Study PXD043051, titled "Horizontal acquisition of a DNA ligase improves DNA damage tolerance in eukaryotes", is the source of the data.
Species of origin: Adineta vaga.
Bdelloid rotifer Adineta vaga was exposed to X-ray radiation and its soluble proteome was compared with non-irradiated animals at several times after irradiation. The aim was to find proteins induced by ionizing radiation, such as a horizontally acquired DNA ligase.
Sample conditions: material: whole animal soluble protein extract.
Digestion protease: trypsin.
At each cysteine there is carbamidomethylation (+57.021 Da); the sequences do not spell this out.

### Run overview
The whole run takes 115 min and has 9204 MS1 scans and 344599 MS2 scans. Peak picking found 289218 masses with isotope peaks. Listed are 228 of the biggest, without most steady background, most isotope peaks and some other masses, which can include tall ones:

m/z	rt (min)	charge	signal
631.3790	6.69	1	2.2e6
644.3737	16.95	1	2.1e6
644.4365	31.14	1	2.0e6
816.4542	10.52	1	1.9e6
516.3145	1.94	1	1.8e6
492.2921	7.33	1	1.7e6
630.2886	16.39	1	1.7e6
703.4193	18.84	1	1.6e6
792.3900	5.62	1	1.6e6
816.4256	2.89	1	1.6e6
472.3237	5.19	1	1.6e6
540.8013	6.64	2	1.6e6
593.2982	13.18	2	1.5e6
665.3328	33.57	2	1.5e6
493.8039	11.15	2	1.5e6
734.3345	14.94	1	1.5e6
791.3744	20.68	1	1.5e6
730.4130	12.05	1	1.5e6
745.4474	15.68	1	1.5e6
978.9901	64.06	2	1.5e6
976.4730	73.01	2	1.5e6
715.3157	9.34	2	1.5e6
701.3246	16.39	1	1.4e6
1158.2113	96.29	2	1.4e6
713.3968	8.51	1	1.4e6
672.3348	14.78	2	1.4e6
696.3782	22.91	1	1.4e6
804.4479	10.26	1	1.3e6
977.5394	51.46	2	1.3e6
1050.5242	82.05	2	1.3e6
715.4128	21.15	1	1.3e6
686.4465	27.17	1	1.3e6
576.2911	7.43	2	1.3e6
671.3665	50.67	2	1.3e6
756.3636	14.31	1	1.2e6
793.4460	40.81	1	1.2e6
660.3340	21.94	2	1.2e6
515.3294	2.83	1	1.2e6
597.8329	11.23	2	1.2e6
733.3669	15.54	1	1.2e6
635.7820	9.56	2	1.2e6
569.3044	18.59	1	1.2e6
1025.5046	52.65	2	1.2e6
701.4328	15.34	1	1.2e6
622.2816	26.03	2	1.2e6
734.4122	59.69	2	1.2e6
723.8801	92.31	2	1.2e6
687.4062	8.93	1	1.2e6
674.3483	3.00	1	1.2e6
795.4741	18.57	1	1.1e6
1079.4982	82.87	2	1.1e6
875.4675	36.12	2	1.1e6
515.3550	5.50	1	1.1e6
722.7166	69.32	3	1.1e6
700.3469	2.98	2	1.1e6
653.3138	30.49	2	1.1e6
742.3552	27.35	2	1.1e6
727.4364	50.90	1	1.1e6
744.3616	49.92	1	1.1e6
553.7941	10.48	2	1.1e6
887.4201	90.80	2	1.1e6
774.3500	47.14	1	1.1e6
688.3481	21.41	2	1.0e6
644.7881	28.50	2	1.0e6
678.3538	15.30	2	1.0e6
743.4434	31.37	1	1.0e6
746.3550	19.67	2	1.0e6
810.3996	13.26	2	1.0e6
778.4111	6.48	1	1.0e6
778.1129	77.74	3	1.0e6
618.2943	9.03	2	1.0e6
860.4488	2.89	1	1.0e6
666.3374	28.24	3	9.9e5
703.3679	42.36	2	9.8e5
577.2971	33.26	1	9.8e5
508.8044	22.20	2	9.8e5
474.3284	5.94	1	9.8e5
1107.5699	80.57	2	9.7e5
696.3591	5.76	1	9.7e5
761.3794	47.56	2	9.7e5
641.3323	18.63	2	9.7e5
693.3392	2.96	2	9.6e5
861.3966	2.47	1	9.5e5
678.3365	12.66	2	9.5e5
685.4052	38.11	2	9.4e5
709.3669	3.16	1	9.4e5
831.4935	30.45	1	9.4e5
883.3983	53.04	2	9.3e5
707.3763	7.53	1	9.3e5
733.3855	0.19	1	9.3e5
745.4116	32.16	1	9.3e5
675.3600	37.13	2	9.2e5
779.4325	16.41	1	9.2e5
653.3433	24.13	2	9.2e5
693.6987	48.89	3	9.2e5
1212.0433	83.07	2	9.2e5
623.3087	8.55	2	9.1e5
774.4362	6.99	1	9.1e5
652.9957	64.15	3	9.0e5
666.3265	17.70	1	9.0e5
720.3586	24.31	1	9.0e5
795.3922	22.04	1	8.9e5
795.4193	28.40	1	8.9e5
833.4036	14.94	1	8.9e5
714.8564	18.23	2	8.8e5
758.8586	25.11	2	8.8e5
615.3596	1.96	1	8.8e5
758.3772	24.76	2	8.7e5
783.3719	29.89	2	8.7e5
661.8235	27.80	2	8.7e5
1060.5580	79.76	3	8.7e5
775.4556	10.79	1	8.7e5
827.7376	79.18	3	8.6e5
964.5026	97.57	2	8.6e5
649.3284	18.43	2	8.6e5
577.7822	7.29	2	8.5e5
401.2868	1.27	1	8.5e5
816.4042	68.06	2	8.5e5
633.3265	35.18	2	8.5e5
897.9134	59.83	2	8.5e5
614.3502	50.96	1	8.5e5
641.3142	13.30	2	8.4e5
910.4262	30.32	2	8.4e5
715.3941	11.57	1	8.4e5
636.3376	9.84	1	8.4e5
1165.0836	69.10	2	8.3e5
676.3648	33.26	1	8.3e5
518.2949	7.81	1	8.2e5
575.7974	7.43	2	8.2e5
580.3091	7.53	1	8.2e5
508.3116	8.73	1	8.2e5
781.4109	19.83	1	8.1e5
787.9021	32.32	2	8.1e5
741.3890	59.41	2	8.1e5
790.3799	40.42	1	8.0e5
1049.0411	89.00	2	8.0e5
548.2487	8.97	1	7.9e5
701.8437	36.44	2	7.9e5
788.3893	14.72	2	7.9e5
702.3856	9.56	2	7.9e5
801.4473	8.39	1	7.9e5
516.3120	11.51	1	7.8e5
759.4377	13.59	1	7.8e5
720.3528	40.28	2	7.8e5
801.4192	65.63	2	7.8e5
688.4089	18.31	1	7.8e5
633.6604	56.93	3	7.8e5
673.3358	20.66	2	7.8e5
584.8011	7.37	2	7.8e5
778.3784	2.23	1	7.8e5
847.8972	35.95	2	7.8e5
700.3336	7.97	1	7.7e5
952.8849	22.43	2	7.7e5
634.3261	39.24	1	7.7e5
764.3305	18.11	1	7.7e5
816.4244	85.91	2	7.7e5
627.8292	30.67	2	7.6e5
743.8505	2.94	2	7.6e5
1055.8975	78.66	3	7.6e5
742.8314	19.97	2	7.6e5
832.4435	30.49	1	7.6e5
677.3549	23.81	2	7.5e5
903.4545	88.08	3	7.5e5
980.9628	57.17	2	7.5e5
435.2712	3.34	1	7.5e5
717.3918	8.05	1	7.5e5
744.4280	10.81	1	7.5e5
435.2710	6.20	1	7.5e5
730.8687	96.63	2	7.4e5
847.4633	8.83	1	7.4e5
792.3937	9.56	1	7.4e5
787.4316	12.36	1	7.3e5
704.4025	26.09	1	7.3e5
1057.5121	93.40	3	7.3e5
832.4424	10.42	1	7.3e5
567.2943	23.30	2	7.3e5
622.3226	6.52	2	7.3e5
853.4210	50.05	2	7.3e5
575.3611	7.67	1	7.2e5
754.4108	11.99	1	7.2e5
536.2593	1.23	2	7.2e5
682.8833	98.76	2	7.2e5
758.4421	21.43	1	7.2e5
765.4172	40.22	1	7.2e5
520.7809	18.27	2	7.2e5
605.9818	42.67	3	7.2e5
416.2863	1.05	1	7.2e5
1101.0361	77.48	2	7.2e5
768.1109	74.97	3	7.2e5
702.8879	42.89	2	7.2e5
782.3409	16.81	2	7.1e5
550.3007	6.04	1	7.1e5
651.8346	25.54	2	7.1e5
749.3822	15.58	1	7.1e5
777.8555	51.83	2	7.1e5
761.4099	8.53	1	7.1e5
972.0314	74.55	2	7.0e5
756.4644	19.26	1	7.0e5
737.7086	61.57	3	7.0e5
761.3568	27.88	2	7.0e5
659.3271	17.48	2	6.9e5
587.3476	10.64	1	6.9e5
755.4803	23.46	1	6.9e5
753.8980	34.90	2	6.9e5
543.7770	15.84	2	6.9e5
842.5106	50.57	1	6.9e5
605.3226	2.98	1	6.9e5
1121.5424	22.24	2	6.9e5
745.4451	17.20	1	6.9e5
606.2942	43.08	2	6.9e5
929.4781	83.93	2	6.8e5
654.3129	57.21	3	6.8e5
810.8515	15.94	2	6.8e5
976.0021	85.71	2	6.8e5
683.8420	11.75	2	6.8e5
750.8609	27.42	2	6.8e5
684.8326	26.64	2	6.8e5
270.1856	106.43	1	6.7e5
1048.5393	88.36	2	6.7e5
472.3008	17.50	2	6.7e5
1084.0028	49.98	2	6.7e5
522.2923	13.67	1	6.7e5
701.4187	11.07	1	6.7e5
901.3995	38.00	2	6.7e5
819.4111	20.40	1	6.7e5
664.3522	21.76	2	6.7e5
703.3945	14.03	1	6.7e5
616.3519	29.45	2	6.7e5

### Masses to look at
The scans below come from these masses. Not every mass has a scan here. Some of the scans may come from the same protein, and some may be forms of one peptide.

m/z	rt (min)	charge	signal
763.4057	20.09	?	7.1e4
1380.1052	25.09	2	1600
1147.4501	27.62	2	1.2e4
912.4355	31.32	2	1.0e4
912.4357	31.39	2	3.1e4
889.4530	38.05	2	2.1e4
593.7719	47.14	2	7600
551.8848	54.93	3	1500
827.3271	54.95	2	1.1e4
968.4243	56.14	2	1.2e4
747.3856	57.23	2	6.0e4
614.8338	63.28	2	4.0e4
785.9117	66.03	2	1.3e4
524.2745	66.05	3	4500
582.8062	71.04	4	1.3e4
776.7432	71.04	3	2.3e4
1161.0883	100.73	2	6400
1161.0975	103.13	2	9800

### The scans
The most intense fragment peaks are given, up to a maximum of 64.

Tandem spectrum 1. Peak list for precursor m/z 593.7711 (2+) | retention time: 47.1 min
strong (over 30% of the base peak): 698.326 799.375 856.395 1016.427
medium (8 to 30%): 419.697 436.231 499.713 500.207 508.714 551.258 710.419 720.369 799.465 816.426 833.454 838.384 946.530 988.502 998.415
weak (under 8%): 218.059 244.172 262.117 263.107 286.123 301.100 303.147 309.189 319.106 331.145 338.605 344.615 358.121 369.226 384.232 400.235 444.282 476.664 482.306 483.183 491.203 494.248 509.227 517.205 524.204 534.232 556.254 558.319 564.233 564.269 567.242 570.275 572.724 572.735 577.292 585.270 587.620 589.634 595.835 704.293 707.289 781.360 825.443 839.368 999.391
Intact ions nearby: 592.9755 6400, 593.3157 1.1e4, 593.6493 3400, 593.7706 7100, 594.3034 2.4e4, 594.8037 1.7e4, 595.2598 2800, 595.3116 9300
Peak annotations:
ion	m/z
internal CG	218.059
internal FN	262.117
internal CGT-H2O	301.100
a3	303.147
internal CGT	319.106
b3	331.145
y7-H2O++	419.697
y3	436.231
y8-H2O++	499.713
y8-NH3++	500.207
y8++	508.714
y4-NH3	534.232
y4	551.258
y9-H2O++	556.254
y5	698.326
y6-H2O	781.360
y6	799.375
y7-H2O	838.384
y7-NH3	839.368
y7	856.395
y8-H2O	998.415
y8-NH3	999.391
y8	1016.427
Proposed peptides:
#1 GLCGTFDFNR 0.99
Source protein: VWFD domain-containing protein (EDS130_LOCUS3948, A0A813RJH1, Adineta ricciae)

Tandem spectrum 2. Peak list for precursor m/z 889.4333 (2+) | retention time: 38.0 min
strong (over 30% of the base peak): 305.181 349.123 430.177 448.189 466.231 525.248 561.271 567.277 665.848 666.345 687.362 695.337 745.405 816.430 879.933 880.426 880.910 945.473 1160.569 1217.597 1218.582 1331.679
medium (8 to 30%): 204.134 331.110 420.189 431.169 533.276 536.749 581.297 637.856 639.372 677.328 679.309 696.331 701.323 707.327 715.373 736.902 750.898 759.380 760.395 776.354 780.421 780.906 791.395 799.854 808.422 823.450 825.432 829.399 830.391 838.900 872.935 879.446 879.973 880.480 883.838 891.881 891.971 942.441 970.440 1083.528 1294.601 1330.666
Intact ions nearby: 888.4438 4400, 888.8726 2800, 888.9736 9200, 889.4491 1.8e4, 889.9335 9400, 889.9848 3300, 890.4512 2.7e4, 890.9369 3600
Peak annotations:
ion	m/z
y2	204.134
b3-H2O	331.110
b3	349.123
a4	420.189
b4-H2O	430.177
b4	448.189
y4	466.231
a5	533.276
b5	561.271
y5	567.277
y12++	665.848
y12++ 13C	666.345
y6-H2O	677.328
y6	695.337
y13++	715.373
y7-NH3	791.395
y7	808.422
y15-NH3++	830.391
y15++	838.900
parent-H2O++	880.426
parent-NH3++	880.910
a9	942.441
y8	945.473
b9	970.440
b10	1083.528
y10	1160.569
y11	1217.597
y12	1330.666
y12 13C	1331.679
Proposed peptides:
#1 TCSVLGNTHIQTFDGK 0.99
Source protein: a variant or close relative of VWFD domain-containing protein (EDS130_LOCUS3948, A0A813RJH1, Adineta ricciae)

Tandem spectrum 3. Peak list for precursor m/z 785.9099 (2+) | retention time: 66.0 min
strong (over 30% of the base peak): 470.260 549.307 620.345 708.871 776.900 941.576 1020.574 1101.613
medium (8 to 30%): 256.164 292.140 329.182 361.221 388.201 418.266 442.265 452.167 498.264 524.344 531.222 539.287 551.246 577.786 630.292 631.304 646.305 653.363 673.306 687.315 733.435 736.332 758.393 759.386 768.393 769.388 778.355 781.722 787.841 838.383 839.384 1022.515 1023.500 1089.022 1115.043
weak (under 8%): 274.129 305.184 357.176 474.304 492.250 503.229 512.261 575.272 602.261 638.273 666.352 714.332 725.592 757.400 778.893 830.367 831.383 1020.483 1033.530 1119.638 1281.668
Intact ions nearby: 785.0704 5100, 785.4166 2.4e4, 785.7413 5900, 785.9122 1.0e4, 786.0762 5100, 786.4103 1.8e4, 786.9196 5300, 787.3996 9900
Peak annotations:
ion	m/z
b3-H2O	274.129
b3	292.140
y3	305.184
y4	418.266
b4	452.167
y5	549.307
b5	551.246
y6	620.345
b6	638.273
y13++	708.871
y7	733.435
y14++	757.400
parent-H2O++	776.900
b8	838.383
y10	1020.574
b10	1022.515
y11-H2O	1101.613
y11	1119.638
Proposed peptides:
#1 GPHCVSTVLAMLTGK 0.99
Source protein: Uncharacterized protein (EDS130_LOCUS46568, A0A816HPL0, Adineta ricciae)

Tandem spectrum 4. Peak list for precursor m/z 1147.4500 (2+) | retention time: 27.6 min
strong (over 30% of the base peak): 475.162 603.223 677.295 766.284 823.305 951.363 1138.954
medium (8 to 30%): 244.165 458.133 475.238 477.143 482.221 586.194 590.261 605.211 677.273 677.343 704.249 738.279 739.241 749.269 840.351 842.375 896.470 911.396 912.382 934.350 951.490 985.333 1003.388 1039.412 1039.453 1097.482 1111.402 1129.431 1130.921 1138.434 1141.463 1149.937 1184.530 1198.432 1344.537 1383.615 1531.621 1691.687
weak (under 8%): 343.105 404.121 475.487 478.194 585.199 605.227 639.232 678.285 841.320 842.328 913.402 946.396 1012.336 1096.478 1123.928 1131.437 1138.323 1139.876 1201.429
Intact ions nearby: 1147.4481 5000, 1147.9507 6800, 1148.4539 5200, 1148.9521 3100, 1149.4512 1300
Peak annotations:
ion	m/z
y2	244.165
b3	404.121
b4-NH3	458.133
b4	475.162
y4	475.238
internal DAQY	478.194
b5-NH3	586.194
y5	590.261
b5	603.223
y6	677.295
b6	766.284
b7	823.305
y7	840.351
y8	911.396
b8-NH3	934.350
b8	951.363
y10	1039.453
y11	1096.478
b9	1111.402
parent-H2O++	1138.434
parent-NH3++	1138.954
b10	1198.432
y16	1691.687
Proposed peptides:
#1 CQDAQYGQCSGGAAYSDCAPK 0.99
Source protein: VWFD domain-containing protein (EDS130_LOCUS3948, A0A813RJH1, Adineta ricciae)

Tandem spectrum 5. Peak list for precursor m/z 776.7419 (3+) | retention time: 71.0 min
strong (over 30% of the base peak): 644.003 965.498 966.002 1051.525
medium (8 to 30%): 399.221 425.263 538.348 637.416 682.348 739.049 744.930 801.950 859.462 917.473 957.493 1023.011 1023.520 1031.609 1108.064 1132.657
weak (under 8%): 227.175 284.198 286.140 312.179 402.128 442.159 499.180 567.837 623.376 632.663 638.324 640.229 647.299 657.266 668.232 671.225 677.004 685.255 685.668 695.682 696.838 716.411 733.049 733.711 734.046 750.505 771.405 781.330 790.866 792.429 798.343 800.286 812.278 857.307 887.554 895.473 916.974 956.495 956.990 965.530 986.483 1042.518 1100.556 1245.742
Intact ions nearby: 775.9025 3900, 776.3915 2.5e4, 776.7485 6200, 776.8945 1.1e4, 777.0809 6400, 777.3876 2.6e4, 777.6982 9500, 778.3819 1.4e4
Peak annotations:
ion	m/z
b2	227.175
b3	284.198
internal LGD	286.140
y2	312.179
b4	399.221
internal DDNG	402.128
y3	425.263
internal PDDN	442.159
internal PDDNG	499.180
y4	538.348
y11++	623.376
y5	637.416
y18+++	682.348
internal PDDNGW	685.255
y12++	716.411
y20+++	739.049
y13++	744.930
y6	750.505
y14++	801.950
y15++	859.462
y7	887.554
y16++	916.974
y16++ 13C	917.473
y17-H2O++	956.495
y17-NH3++	956.990
y17-NH3++ 13C	957.493
y17++	965.498
y17++ 13C	966.002
y18++	1023.011
y18++ 13C	1023.520
y9	1031.609
y19-H2O++	1042.518
y19++	1051.525
y20++	1108.064
y10	1132.657
y11	1245.742
Proposed peptides:
#1 ILGDPDDNGWITGSHIVILHR 0.99
Source protein: Uncharacterized protein (EDS130_LOCUS46568, A0A816HPL0, Adineta ricciae)

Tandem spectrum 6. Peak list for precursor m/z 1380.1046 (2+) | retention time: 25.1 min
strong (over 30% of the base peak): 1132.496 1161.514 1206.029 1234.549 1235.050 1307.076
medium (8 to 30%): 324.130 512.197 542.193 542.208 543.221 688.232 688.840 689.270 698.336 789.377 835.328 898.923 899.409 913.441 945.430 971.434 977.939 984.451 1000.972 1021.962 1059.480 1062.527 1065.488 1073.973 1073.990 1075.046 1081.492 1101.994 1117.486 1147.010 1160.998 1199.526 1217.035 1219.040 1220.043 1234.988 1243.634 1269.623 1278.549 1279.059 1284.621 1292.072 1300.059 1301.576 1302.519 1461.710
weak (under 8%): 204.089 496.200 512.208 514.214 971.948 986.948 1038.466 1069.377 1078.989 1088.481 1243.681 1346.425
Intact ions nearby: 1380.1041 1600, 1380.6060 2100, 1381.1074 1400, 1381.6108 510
Peak annotations: no assignments
Proposed peptides: no reliable match

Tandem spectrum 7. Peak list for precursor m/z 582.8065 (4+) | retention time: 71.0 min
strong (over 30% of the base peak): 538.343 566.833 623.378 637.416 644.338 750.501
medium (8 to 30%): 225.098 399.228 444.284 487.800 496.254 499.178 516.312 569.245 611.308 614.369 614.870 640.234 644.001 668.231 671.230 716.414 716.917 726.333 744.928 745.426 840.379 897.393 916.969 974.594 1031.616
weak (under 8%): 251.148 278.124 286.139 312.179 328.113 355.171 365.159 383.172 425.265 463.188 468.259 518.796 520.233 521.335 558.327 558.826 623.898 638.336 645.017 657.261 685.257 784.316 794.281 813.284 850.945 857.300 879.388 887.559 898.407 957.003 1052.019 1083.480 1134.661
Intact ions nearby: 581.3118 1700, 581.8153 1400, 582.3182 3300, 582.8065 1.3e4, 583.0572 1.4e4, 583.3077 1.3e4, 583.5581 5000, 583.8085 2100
Same neutral mass as scan 5, in a different charge state and at about the same time. The peaks in common include scan 5's y5, y6, y7, y9, y11++, y12++, y13++ and y16++.
Peak annotations:
ion	m/z
internal SH	225.098
internal LGD	286.139
y2	312.179
internal DPD	328.113
b4	399.228
y3	425.265
y7++	444.284
y8++	487.800
internal PDDNG	499.178
y9++	516.312
y4	538.343
y10-NH3++	558.327
y10-NH3++ 13C	558.826
y10++	566.833
b6	611.308
y11-H2O++	614.369
y11-NH3++	614.870
y11++	623.378
y5	637.416
y17+++	644.001
y17+++ 13C	644.338
internal PDDNGW	685.257
y12++	716.414
y12++ 13C	716.917
b7	726.333
y13++	744.928
y13++ 13C	745.426
y6	750.501
b8	840.379
y15-NH3++	850.945
b9-H2O	879.388
y7	887.559
b9	897.393
y16++	916.969
y8	974.594
y9	1031.616
b10	1083.480
Proposed peptides:
#1 ILGDPDDNGWITGSHIVILHR 0.99
Source protein: Uncharacterized protein (EDS130_LOCUS46568, A0A816HPL0, Adineta ricciae)

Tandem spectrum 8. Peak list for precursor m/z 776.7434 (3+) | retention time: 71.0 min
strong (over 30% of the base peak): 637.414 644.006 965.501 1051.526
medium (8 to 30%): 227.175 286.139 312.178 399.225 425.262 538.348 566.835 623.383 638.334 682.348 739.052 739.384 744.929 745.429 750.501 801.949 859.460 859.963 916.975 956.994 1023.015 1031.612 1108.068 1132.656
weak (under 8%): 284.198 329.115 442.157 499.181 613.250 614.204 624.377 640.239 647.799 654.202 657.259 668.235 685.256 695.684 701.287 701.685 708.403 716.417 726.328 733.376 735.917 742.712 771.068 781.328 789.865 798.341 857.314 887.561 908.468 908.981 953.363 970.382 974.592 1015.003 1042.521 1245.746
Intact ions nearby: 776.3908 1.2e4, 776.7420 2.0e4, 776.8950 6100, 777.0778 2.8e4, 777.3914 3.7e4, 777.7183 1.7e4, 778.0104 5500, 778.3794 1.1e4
The same precursor as scan 5 and at about the same time. Recurring here: scan 5's y15++, y16++, y17++, y18++, y18+++, y19++, y20++ and y20+++.
Peak annotations:
ion	m/z
b2	227.175
b3	284.198
internal LGD	286.139
y2	312.178
b4	399.225
y3	425.262
internal PDDN	442.157
internal PDDNG	499.181
y4	538.348
y10++	566.835
y11++	623.383
y5	637.414
y18+++	682.348
internal PDDNGW	685.256
y12++	716.417
b7	726.328
y13-H2O++	735.917
y20+++	739.052
y20+++ 13C	739.384
y13++	744.929
y13++ 13C	745.429
y6	750.501
parent-NH3+++	771.068
b15++	789.865
y14++	801.949
y15++	859.460
y15++ 13C	859.963
y7	887.561
y16-NH3++	908.468
y16++	916.975
y17-NH3++	956.994
y17++	965.501
y8	974.592
y18++	1023.015
y9	1031.612
y19-H2O++	1042.521
y19++	1051.526
y20++	1108.068
y10	1132.656
y11	1245.746
Proposed peptides:
#1 ILGDPDDNGWITGSHIVILHR 0.99
Source protein: Uncharacterized protein (EDS130_LOCUS46568, A0A816HPL0, Adineta ricciae)

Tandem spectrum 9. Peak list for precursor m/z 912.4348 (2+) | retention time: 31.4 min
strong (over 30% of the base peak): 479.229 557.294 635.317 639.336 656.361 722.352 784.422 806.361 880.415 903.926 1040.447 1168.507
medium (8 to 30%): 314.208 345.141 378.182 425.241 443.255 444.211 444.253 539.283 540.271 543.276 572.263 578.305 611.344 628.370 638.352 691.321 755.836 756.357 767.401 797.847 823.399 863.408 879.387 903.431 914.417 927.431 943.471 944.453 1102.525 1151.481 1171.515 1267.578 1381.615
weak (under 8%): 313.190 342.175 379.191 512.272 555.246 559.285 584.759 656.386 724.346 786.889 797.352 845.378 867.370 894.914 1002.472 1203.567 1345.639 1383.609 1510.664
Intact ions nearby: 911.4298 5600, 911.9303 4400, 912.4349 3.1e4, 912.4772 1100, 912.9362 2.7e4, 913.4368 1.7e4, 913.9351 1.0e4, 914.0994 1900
Peak annotations:
ion	m/z
b3	314.208
internal NVQ	342.175
internal TEN	345.141
y3	378.182
b4-H2O	425.241
b4	443.255
internal TENV	444.211
y4	479.229
b5-H2O	539.283
b5-NH3	540.271
b5	557.294
y11++	584.759
a6	628.370
y6	635.317
b6-H2O	638.352
b6-NH3	639.336
b6	656.361
y13++	691.321
y7	722.352
y14++	755.836
b7-NH3	767.401
b7	784.422
y15-H2O++	797.352
y15-NH3++	797.847
y15++	806.361
y8	823.399
y9	880.415
parent-H2O++	903.431
parent-NH3++	903.926
b8-NH3	927.431
b8	944.453
y10	1040.447
b10	1102.525
y11-NH3	1151.481
y11	1168.507
y12	1267.578
b13	1345.639
y13	1381.615
y14	1510.664
Proposed peptides:
#1 VITENVQCGTSGVTCAK 0.99
Source protein: VWFD domain-containing protein (EDS130_LOCUS3948, A0A813RJH1, Adineta ricciae)

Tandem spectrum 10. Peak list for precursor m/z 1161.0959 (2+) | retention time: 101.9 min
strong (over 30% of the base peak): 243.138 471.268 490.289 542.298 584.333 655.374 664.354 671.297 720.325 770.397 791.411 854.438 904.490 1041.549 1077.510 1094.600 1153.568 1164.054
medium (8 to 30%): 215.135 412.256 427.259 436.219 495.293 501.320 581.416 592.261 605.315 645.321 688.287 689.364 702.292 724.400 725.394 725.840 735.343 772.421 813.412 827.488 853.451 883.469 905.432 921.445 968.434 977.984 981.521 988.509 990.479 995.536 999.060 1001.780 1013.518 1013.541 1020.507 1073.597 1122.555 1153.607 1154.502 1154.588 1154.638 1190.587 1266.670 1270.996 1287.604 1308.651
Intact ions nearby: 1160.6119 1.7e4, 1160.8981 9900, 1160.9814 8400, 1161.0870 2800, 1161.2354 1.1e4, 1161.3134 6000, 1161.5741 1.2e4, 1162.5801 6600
Peak annotations: no assignments
Proposed peptides: no peptide assigned

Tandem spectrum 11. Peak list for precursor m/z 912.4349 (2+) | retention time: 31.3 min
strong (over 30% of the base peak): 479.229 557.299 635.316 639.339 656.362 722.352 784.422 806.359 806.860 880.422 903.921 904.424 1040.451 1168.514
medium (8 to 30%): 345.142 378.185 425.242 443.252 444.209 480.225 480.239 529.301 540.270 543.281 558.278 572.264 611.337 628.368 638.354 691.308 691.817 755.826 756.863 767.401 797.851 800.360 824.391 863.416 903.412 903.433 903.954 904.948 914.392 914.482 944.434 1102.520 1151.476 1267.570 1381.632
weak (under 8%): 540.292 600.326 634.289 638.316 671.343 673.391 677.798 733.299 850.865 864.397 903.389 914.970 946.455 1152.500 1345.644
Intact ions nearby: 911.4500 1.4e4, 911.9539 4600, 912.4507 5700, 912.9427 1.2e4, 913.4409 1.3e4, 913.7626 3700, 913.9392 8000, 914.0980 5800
Same precursor as scan 9 and at about the same time. Shared peaks include scan 9's y9, y10, y11, y12, y13, y13++, y14++ and y15++.
Peak annotations:
ion	m/z
internal TEN	345.142
y3	378.185
b4-H2O	425.242
b4	443.252
internal TENV	444.209
y4	479.229
a5	529.301
b5-NH3	540.270
b5	557.299
a6	628.368
y12++	634.289
y6	635.316
b6-H2O	638.354
b6-NH3	639.339
b6	656.362
y13++	691.308
y7	722.352
y14++	755.826
b7-NH3	767.401
b7	784.422
y15-NH3++	797.851
y15++	806.359
y15++ 13C	806.860
y9	880.422
parent-H2O++	903.433
parent-NH3++	903.921
parent-NH3++ 13C	904.424
y10	1040.451
b10	1102.520
y11-NH3	1151.476
y11	1168.514
y12	1267.570
b13	1345.644
y13	1381.632
Proposed peptides:
#1 VITENVQCGTSGVTCAK 0.99
Source protein: VWFD domain-containing protein (EDS130_LOCUS3948, A0A813RJH1, Adineta ricciae)

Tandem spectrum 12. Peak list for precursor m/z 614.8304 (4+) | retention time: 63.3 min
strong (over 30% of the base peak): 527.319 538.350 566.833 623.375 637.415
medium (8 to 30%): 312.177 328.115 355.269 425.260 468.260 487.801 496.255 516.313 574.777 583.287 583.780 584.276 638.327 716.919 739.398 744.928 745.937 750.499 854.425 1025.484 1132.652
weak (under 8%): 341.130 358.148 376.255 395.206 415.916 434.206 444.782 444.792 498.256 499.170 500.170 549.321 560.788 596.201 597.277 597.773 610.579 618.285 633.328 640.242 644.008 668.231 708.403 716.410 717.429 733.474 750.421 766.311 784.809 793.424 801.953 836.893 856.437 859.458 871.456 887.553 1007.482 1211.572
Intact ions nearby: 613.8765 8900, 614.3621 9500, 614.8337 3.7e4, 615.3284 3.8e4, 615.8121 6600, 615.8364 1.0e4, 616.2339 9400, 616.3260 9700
Against scan 8, this peptide measures about 128.08 Da heavier. The peaks in common include that scan's y7, y10, y10++, y11++, y12++, y13++, y14++ and y15++.
Peak annotations:
ion	m/z
y2	312.177
internal DPD	328.115
internal GSHI	395.206
y11+++	415.916
y3	425.260
y8++	487.801
y9++	516.313
y4	538.350
y10++	566.833
y11++	623.375
y5	637.415
y17+++	644.008
y12++	716.410
y6-NH3	733.474
y13++	744.928
y6	750.499
y14-NH3++	793.424
y14++	801.953
y15++	859.458
y7	887.553
y10	1132.652
Proposed peptides:
#1 QILGDPDDNGWITGSHIVILHR 0.90
Source protein: Uncharacterized protein (EDS130_LOCUS46568, A0A816HPL0, Adineta ricciae)

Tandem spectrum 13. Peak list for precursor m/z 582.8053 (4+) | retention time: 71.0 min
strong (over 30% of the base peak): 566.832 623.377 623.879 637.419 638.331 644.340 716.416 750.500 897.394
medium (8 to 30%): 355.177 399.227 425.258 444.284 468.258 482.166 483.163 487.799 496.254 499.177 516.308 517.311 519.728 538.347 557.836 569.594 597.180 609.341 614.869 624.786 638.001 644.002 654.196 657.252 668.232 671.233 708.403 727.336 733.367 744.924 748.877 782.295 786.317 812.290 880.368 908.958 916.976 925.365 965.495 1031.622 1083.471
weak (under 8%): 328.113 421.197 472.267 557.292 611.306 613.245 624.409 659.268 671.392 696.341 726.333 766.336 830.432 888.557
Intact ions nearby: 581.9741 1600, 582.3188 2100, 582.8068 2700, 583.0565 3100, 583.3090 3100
The same precursor as scan 7 and at about the same time. Recurring here: scan 7's y9, y9++, y10++, y11++, y12++, y13++, y16++ and y17+++.
Peak annotations:
ion	m/z
internal DPD	328.113
b4	399.227
y3	425.258
y7++	444.284
y8++	487.799
internal PDDNG	499.177
y9++	516.308
y4	538.347
y10-H2O++	557.836
y10++	566.832
b6	611.306
y11-NH3++	614.869
y11++	623.377
y11++ 13C	623.879
y5	637.419
y17+++	644.002
y17+++ 13C	644.340
y12++	716.416
b7	726.333
y13++	744.924
y6	750.500
b9-NH3	880.368
b9	897.394
y16++	916.976
y17++	965.495
y9	1031.622
b10	1083.471
Proposed peptides:
#1 ILGDPDDNGWITGSHIVILHR 0.99
Source protein: Uncharacterized protein (EDS130_LOCUS46568, A0A816HPL0, Adineta ricciae)

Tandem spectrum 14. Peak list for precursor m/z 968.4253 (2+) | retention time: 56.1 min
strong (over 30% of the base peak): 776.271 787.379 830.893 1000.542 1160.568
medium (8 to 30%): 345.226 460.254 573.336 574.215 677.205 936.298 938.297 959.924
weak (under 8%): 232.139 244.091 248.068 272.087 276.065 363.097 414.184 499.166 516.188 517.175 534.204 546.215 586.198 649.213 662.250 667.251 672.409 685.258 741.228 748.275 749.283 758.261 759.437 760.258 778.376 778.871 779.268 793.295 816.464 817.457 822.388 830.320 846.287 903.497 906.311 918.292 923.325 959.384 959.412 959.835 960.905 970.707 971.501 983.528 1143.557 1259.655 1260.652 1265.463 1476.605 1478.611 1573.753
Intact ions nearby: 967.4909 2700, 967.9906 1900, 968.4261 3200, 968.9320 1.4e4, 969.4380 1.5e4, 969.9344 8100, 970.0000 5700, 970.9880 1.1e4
Peak annotations:
ion	m/z
y2	232.139
a2	248.068
b2	276.065
b3	363.097
internal PGCV	414.184
b5-H2O	499.166
b5	517.175
internal PGCVC	574.215
b6	677.205
a7	748.275
b7-H2O	758.261
b7	776.271
y15-H2O++	778.376
y15-NH3++	778.871
y15++	787.379
y16-NH3++	822.388
y16++	830.893
y9	903.497
b8-H2O	918.292
b8	936.298
parent-H2O++	959.412
parent-NH3++	959.924
y10-NH3	983.528
y10	1000.542
y11-NH3	1143.557
y11	1160.568
y12	1259.655
y15	1573.753
Proposed peptides:
#1 DCSPGCVCPTGSVIDVGR 0.90
Source protein: VWFD domain-containing protein (EDS130_LOCUS3948, A0A813RJH1, Adineta ricciae)

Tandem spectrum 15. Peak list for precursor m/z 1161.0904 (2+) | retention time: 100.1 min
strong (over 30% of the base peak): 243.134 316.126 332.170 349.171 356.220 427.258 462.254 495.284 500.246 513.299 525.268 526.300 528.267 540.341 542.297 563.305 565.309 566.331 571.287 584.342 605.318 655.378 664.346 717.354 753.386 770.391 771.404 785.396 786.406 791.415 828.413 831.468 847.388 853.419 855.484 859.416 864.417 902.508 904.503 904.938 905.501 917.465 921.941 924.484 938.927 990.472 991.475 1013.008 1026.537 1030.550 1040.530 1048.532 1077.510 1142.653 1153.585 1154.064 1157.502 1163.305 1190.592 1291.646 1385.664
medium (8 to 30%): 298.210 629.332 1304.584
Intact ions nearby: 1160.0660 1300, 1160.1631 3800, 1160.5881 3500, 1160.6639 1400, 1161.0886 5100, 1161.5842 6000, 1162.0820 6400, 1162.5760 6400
Peak annotations:
ion	m/z
b2	243.134
internal LIA	298.210
y3	349.171
b3	356.220
b4	427.258
y4	462.254
b5	540.341
y5	563.305
b6	655.378
y6	664.346
b7	770.391
y8	990.472
b9	1030.550
y9	1077.510
y10	1190.592
y11	1291.646
Proposed peptides:
#1 ELIALDDLFTLSYYTTLN[Deamidated]SK 0.45
Source protein: Uncharacterized protein (EDS130_LOCUS46568, A0A816HPL0, Adineta ricciae), if the peptide is right

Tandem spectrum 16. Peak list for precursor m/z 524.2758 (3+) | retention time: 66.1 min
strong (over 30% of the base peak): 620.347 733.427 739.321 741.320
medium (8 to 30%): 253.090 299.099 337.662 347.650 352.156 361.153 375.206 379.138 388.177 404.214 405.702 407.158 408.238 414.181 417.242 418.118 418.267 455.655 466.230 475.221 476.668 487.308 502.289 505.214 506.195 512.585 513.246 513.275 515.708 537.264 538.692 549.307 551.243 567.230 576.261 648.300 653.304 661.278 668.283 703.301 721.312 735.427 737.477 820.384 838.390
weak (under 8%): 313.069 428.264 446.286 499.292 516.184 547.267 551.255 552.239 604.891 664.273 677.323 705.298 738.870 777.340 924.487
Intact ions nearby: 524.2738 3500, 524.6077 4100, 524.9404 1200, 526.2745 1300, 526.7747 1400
Same neutral mass as scan 3, at another charge and at about the same time. Recurring here: that scan's b5, b8, y4, y5, y6 and y7.
Peak annotations:
ion	m/z
y8-NH3++	408.238
y4	418.267
y5	549.307
b5	551.243
y6	620.347
b7-H2O	721.312
y7	733.427
b7	739.321
b8-H2O	820.384
b8	838.390
Proposed peptides:
#1 GPHCVSTVLAMLTGK 0.90
Source protein: Uncharacterized protein (EDS130_LOCUS46568, A0A816HPL0, Adineta ricciae)

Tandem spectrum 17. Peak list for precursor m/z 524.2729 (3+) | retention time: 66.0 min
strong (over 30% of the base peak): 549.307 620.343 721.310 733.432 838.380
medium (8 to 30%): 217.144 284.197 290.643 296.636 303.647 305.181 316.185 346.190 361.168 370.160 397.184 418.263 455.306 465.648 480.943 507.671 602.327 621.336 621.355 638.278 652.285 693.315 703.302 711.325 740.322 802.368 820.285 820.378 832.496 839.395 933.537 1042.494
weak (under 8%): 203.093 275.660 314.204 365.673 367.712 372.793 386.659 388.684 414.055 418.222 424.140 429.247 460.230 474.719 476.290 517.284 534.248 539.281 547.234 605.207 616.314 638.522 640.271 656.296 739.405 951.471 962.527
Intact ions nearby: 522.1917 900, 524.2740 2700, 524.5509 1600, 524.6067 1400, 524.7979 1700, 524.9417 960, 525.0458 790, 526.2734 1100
Same neutral mass as scan 3, at another charge and at about the same time. Recurring here: that scan's b6, b8, y3, y4, y5, y6 and y7.
Peak annotations:
ion	m/z
internal VLA	284.197
y3	305.181
b7++	370.160
y4	418.263
y5	549.307
y6-H2O	602.327
y6	620.343
b6	638.278
b7-H2O	721.310
y7	733.432
b8-H2O	820.378
y8	832.496
b8	838.380
y9	933.537
b9	951.471
Proposed peptides:
#1 GPHCVSTVLAMLTGK 0.99
Source protein: Uncharacterized protein (EDS130_LOCUS46568, A0A816HPL0, Adineta ricciae)

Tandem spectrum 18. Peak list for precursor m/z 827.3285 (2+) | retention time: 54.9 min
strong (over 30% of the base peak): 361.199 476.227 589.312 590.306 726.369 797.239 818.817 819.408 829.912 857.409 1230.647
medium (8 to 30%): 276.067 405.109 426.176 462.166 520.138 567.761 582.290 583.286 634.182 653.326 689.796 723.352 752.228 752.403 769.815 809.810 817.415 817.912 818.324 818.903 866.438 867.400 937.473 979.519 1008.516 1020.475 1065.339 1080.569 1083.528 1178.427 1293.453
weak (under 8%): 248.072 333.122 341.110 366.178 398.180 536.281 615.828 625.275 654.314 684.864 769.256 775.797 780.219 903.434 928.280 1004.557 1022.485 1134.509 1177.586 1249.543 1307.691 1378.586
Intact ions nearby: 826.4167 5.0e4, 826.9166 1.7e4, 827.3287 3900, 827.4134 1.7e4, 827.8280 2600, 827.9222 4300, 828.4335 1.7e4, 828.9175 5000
Peak annotations:
ion	m/z
a2	248.072
b2	276.067
y2	361.199
internal HID	366.178
b3	405.109
y3	476.227
b4	520.138
y8++	567.761
y4	589.312
y9++	625.275
b5	634.182
y10++	689.796
y5	726.369
y11++	769.815
b6-NH3	780.219
b6	797.239
parent-H2O++	818.324
parent-NH3++	818.817
y6	857.409
b7	928.280
y7	1020.475
b8	1065.339
y8	1134.509
b9	1178.427
y9	1249.543
b10	1293.453
y10	1378.586
Proposed peptides:
#1 DCEDNYMHIDWR 0.99
Source protein: VWFD domain-containing protein (EDS130_LOCUS3948, A0A813RJH1, Adineta ricciae)

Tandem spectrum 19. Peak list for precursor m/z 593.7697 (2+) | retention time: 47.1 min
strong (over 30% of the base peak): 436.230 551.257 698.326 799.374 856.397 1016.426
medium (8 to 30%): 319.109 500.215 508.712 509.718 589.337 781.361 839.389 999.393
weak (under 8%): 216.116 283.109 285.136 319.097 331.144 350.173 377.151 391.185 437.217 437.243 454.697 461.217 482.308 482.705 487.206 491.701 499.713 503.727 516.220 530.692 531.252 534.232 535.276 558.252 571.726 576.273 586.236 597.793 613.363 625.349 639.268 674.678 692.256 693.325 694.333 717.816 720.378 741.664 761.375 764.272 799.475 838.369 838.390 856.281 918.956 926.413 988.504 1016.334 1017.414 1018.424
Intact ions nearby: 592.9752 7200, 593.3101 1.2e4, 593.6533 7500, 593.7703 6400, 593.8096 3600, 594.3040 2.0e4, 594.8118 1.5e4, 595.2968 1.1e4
Same precursor as scan 1 and at about the same time. Shared peaks include scan 1's b3, y3, y4, y5, y6, y7, y8 and y8++.
Peak annotations:
ion	m/z
internal CGT	319.109
b3	331.144
y6-H2O++	391.185
y3	436.230
y8-H2O++	499.713
y8++	508.712
y4-NH3	534.232
y4	551.257
y5	698.326
y6-H2O	781.361
y6	799.374
y7-H2O	838.390
y7	856.397
y8-NH3	999.393
y8	1016.426
Proposed peptides:
#1 GLCGTFDFNR 0.99
Source protein: VWFD domain-containing protein (EDS130_LOCUS3948, A0A813RJH1, Adineta ricciae)

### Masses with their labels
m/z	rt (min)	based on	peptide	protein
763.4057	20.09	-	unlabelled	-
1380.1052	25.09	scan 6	unlabelled	-
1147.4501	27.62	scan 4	CQDAQYGQCSGGAAYSDCAPK	VWFD domain-containing protein (A0A813RJH1)
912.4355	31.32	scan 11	VITENVQCGTSGVTCAK	VWFD domain-containing protein (A0A813RJH1)
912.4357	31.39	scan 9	VITENVQCGTSGVTCAK	VWFD domain-containing protein (A0A813RJH1)
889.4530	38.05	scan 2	TCSVLGNTHIQTFDGK	a variant or close relative of VWFD domain-containing protein (A0A813RJH1)
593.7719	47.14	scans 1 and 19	GLCGTFDFNR	VWFD domain-containing protein (A0A813RJH1)
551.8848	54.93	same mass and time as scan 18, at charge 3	DCEDNYMHIDWR	VWFD domain-containing protein (A0A813RJH1)
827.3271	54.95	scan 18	DCEDNYMHIDWR	VWFD domain-containing protein (A0A813RJH1)
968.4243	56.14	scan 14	DCSPGCVCPTGSVIDVGR	VWFD domain-containing protein (A0A813RJH1)
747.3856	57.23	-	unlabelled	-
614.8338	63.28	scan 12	QILGDPDDNGWITGSHIVILHR	Uncharacterized protein (A0A816HPL0)
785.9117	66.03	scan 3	GPHCVSTVLAMLTGK	Uncharacterized protein (A0A816HPL0)
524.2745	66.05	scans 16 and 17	GPHCVSTVLAMLTGK	Uncharacterized protein (A0A816HPL0)
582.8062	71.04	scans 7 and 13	ILGDPDDNGWITGSHIVILHR	Uncharacterized protein (A0A816HPL0)
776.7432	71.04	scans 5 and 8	ILGDPDDNGWITGSHIVILHR	Uncharacterized protein (A0A816HPL0)
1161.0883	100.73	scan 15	ELIALDDLFTLSYYTTLN[Deamidated]SK (only a guess)	Uncharacterized protein (A0A816HPL0), if the peptide is right
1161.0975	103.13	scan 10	unlabelled	-

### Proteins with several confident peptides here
- Scans 1, 2, 4, 9, 11, 14, 18 and 19: 6 peptides of VWFD domain-containing protein (EDS130_LOCUS3948, A0A813RJH1, Adineta ricciae) or of its close relatives.
- Scans 3, 5, 7, 8, 12, 13, 16 and 17: 3 peptides of Uncharacterized protein (EDS130_LOCUS46568, A0A816HPL0, Adineta ricciae). These scans cover residues 32-46 and 110-131 of its 131 residues. Scan 15 may belong here too.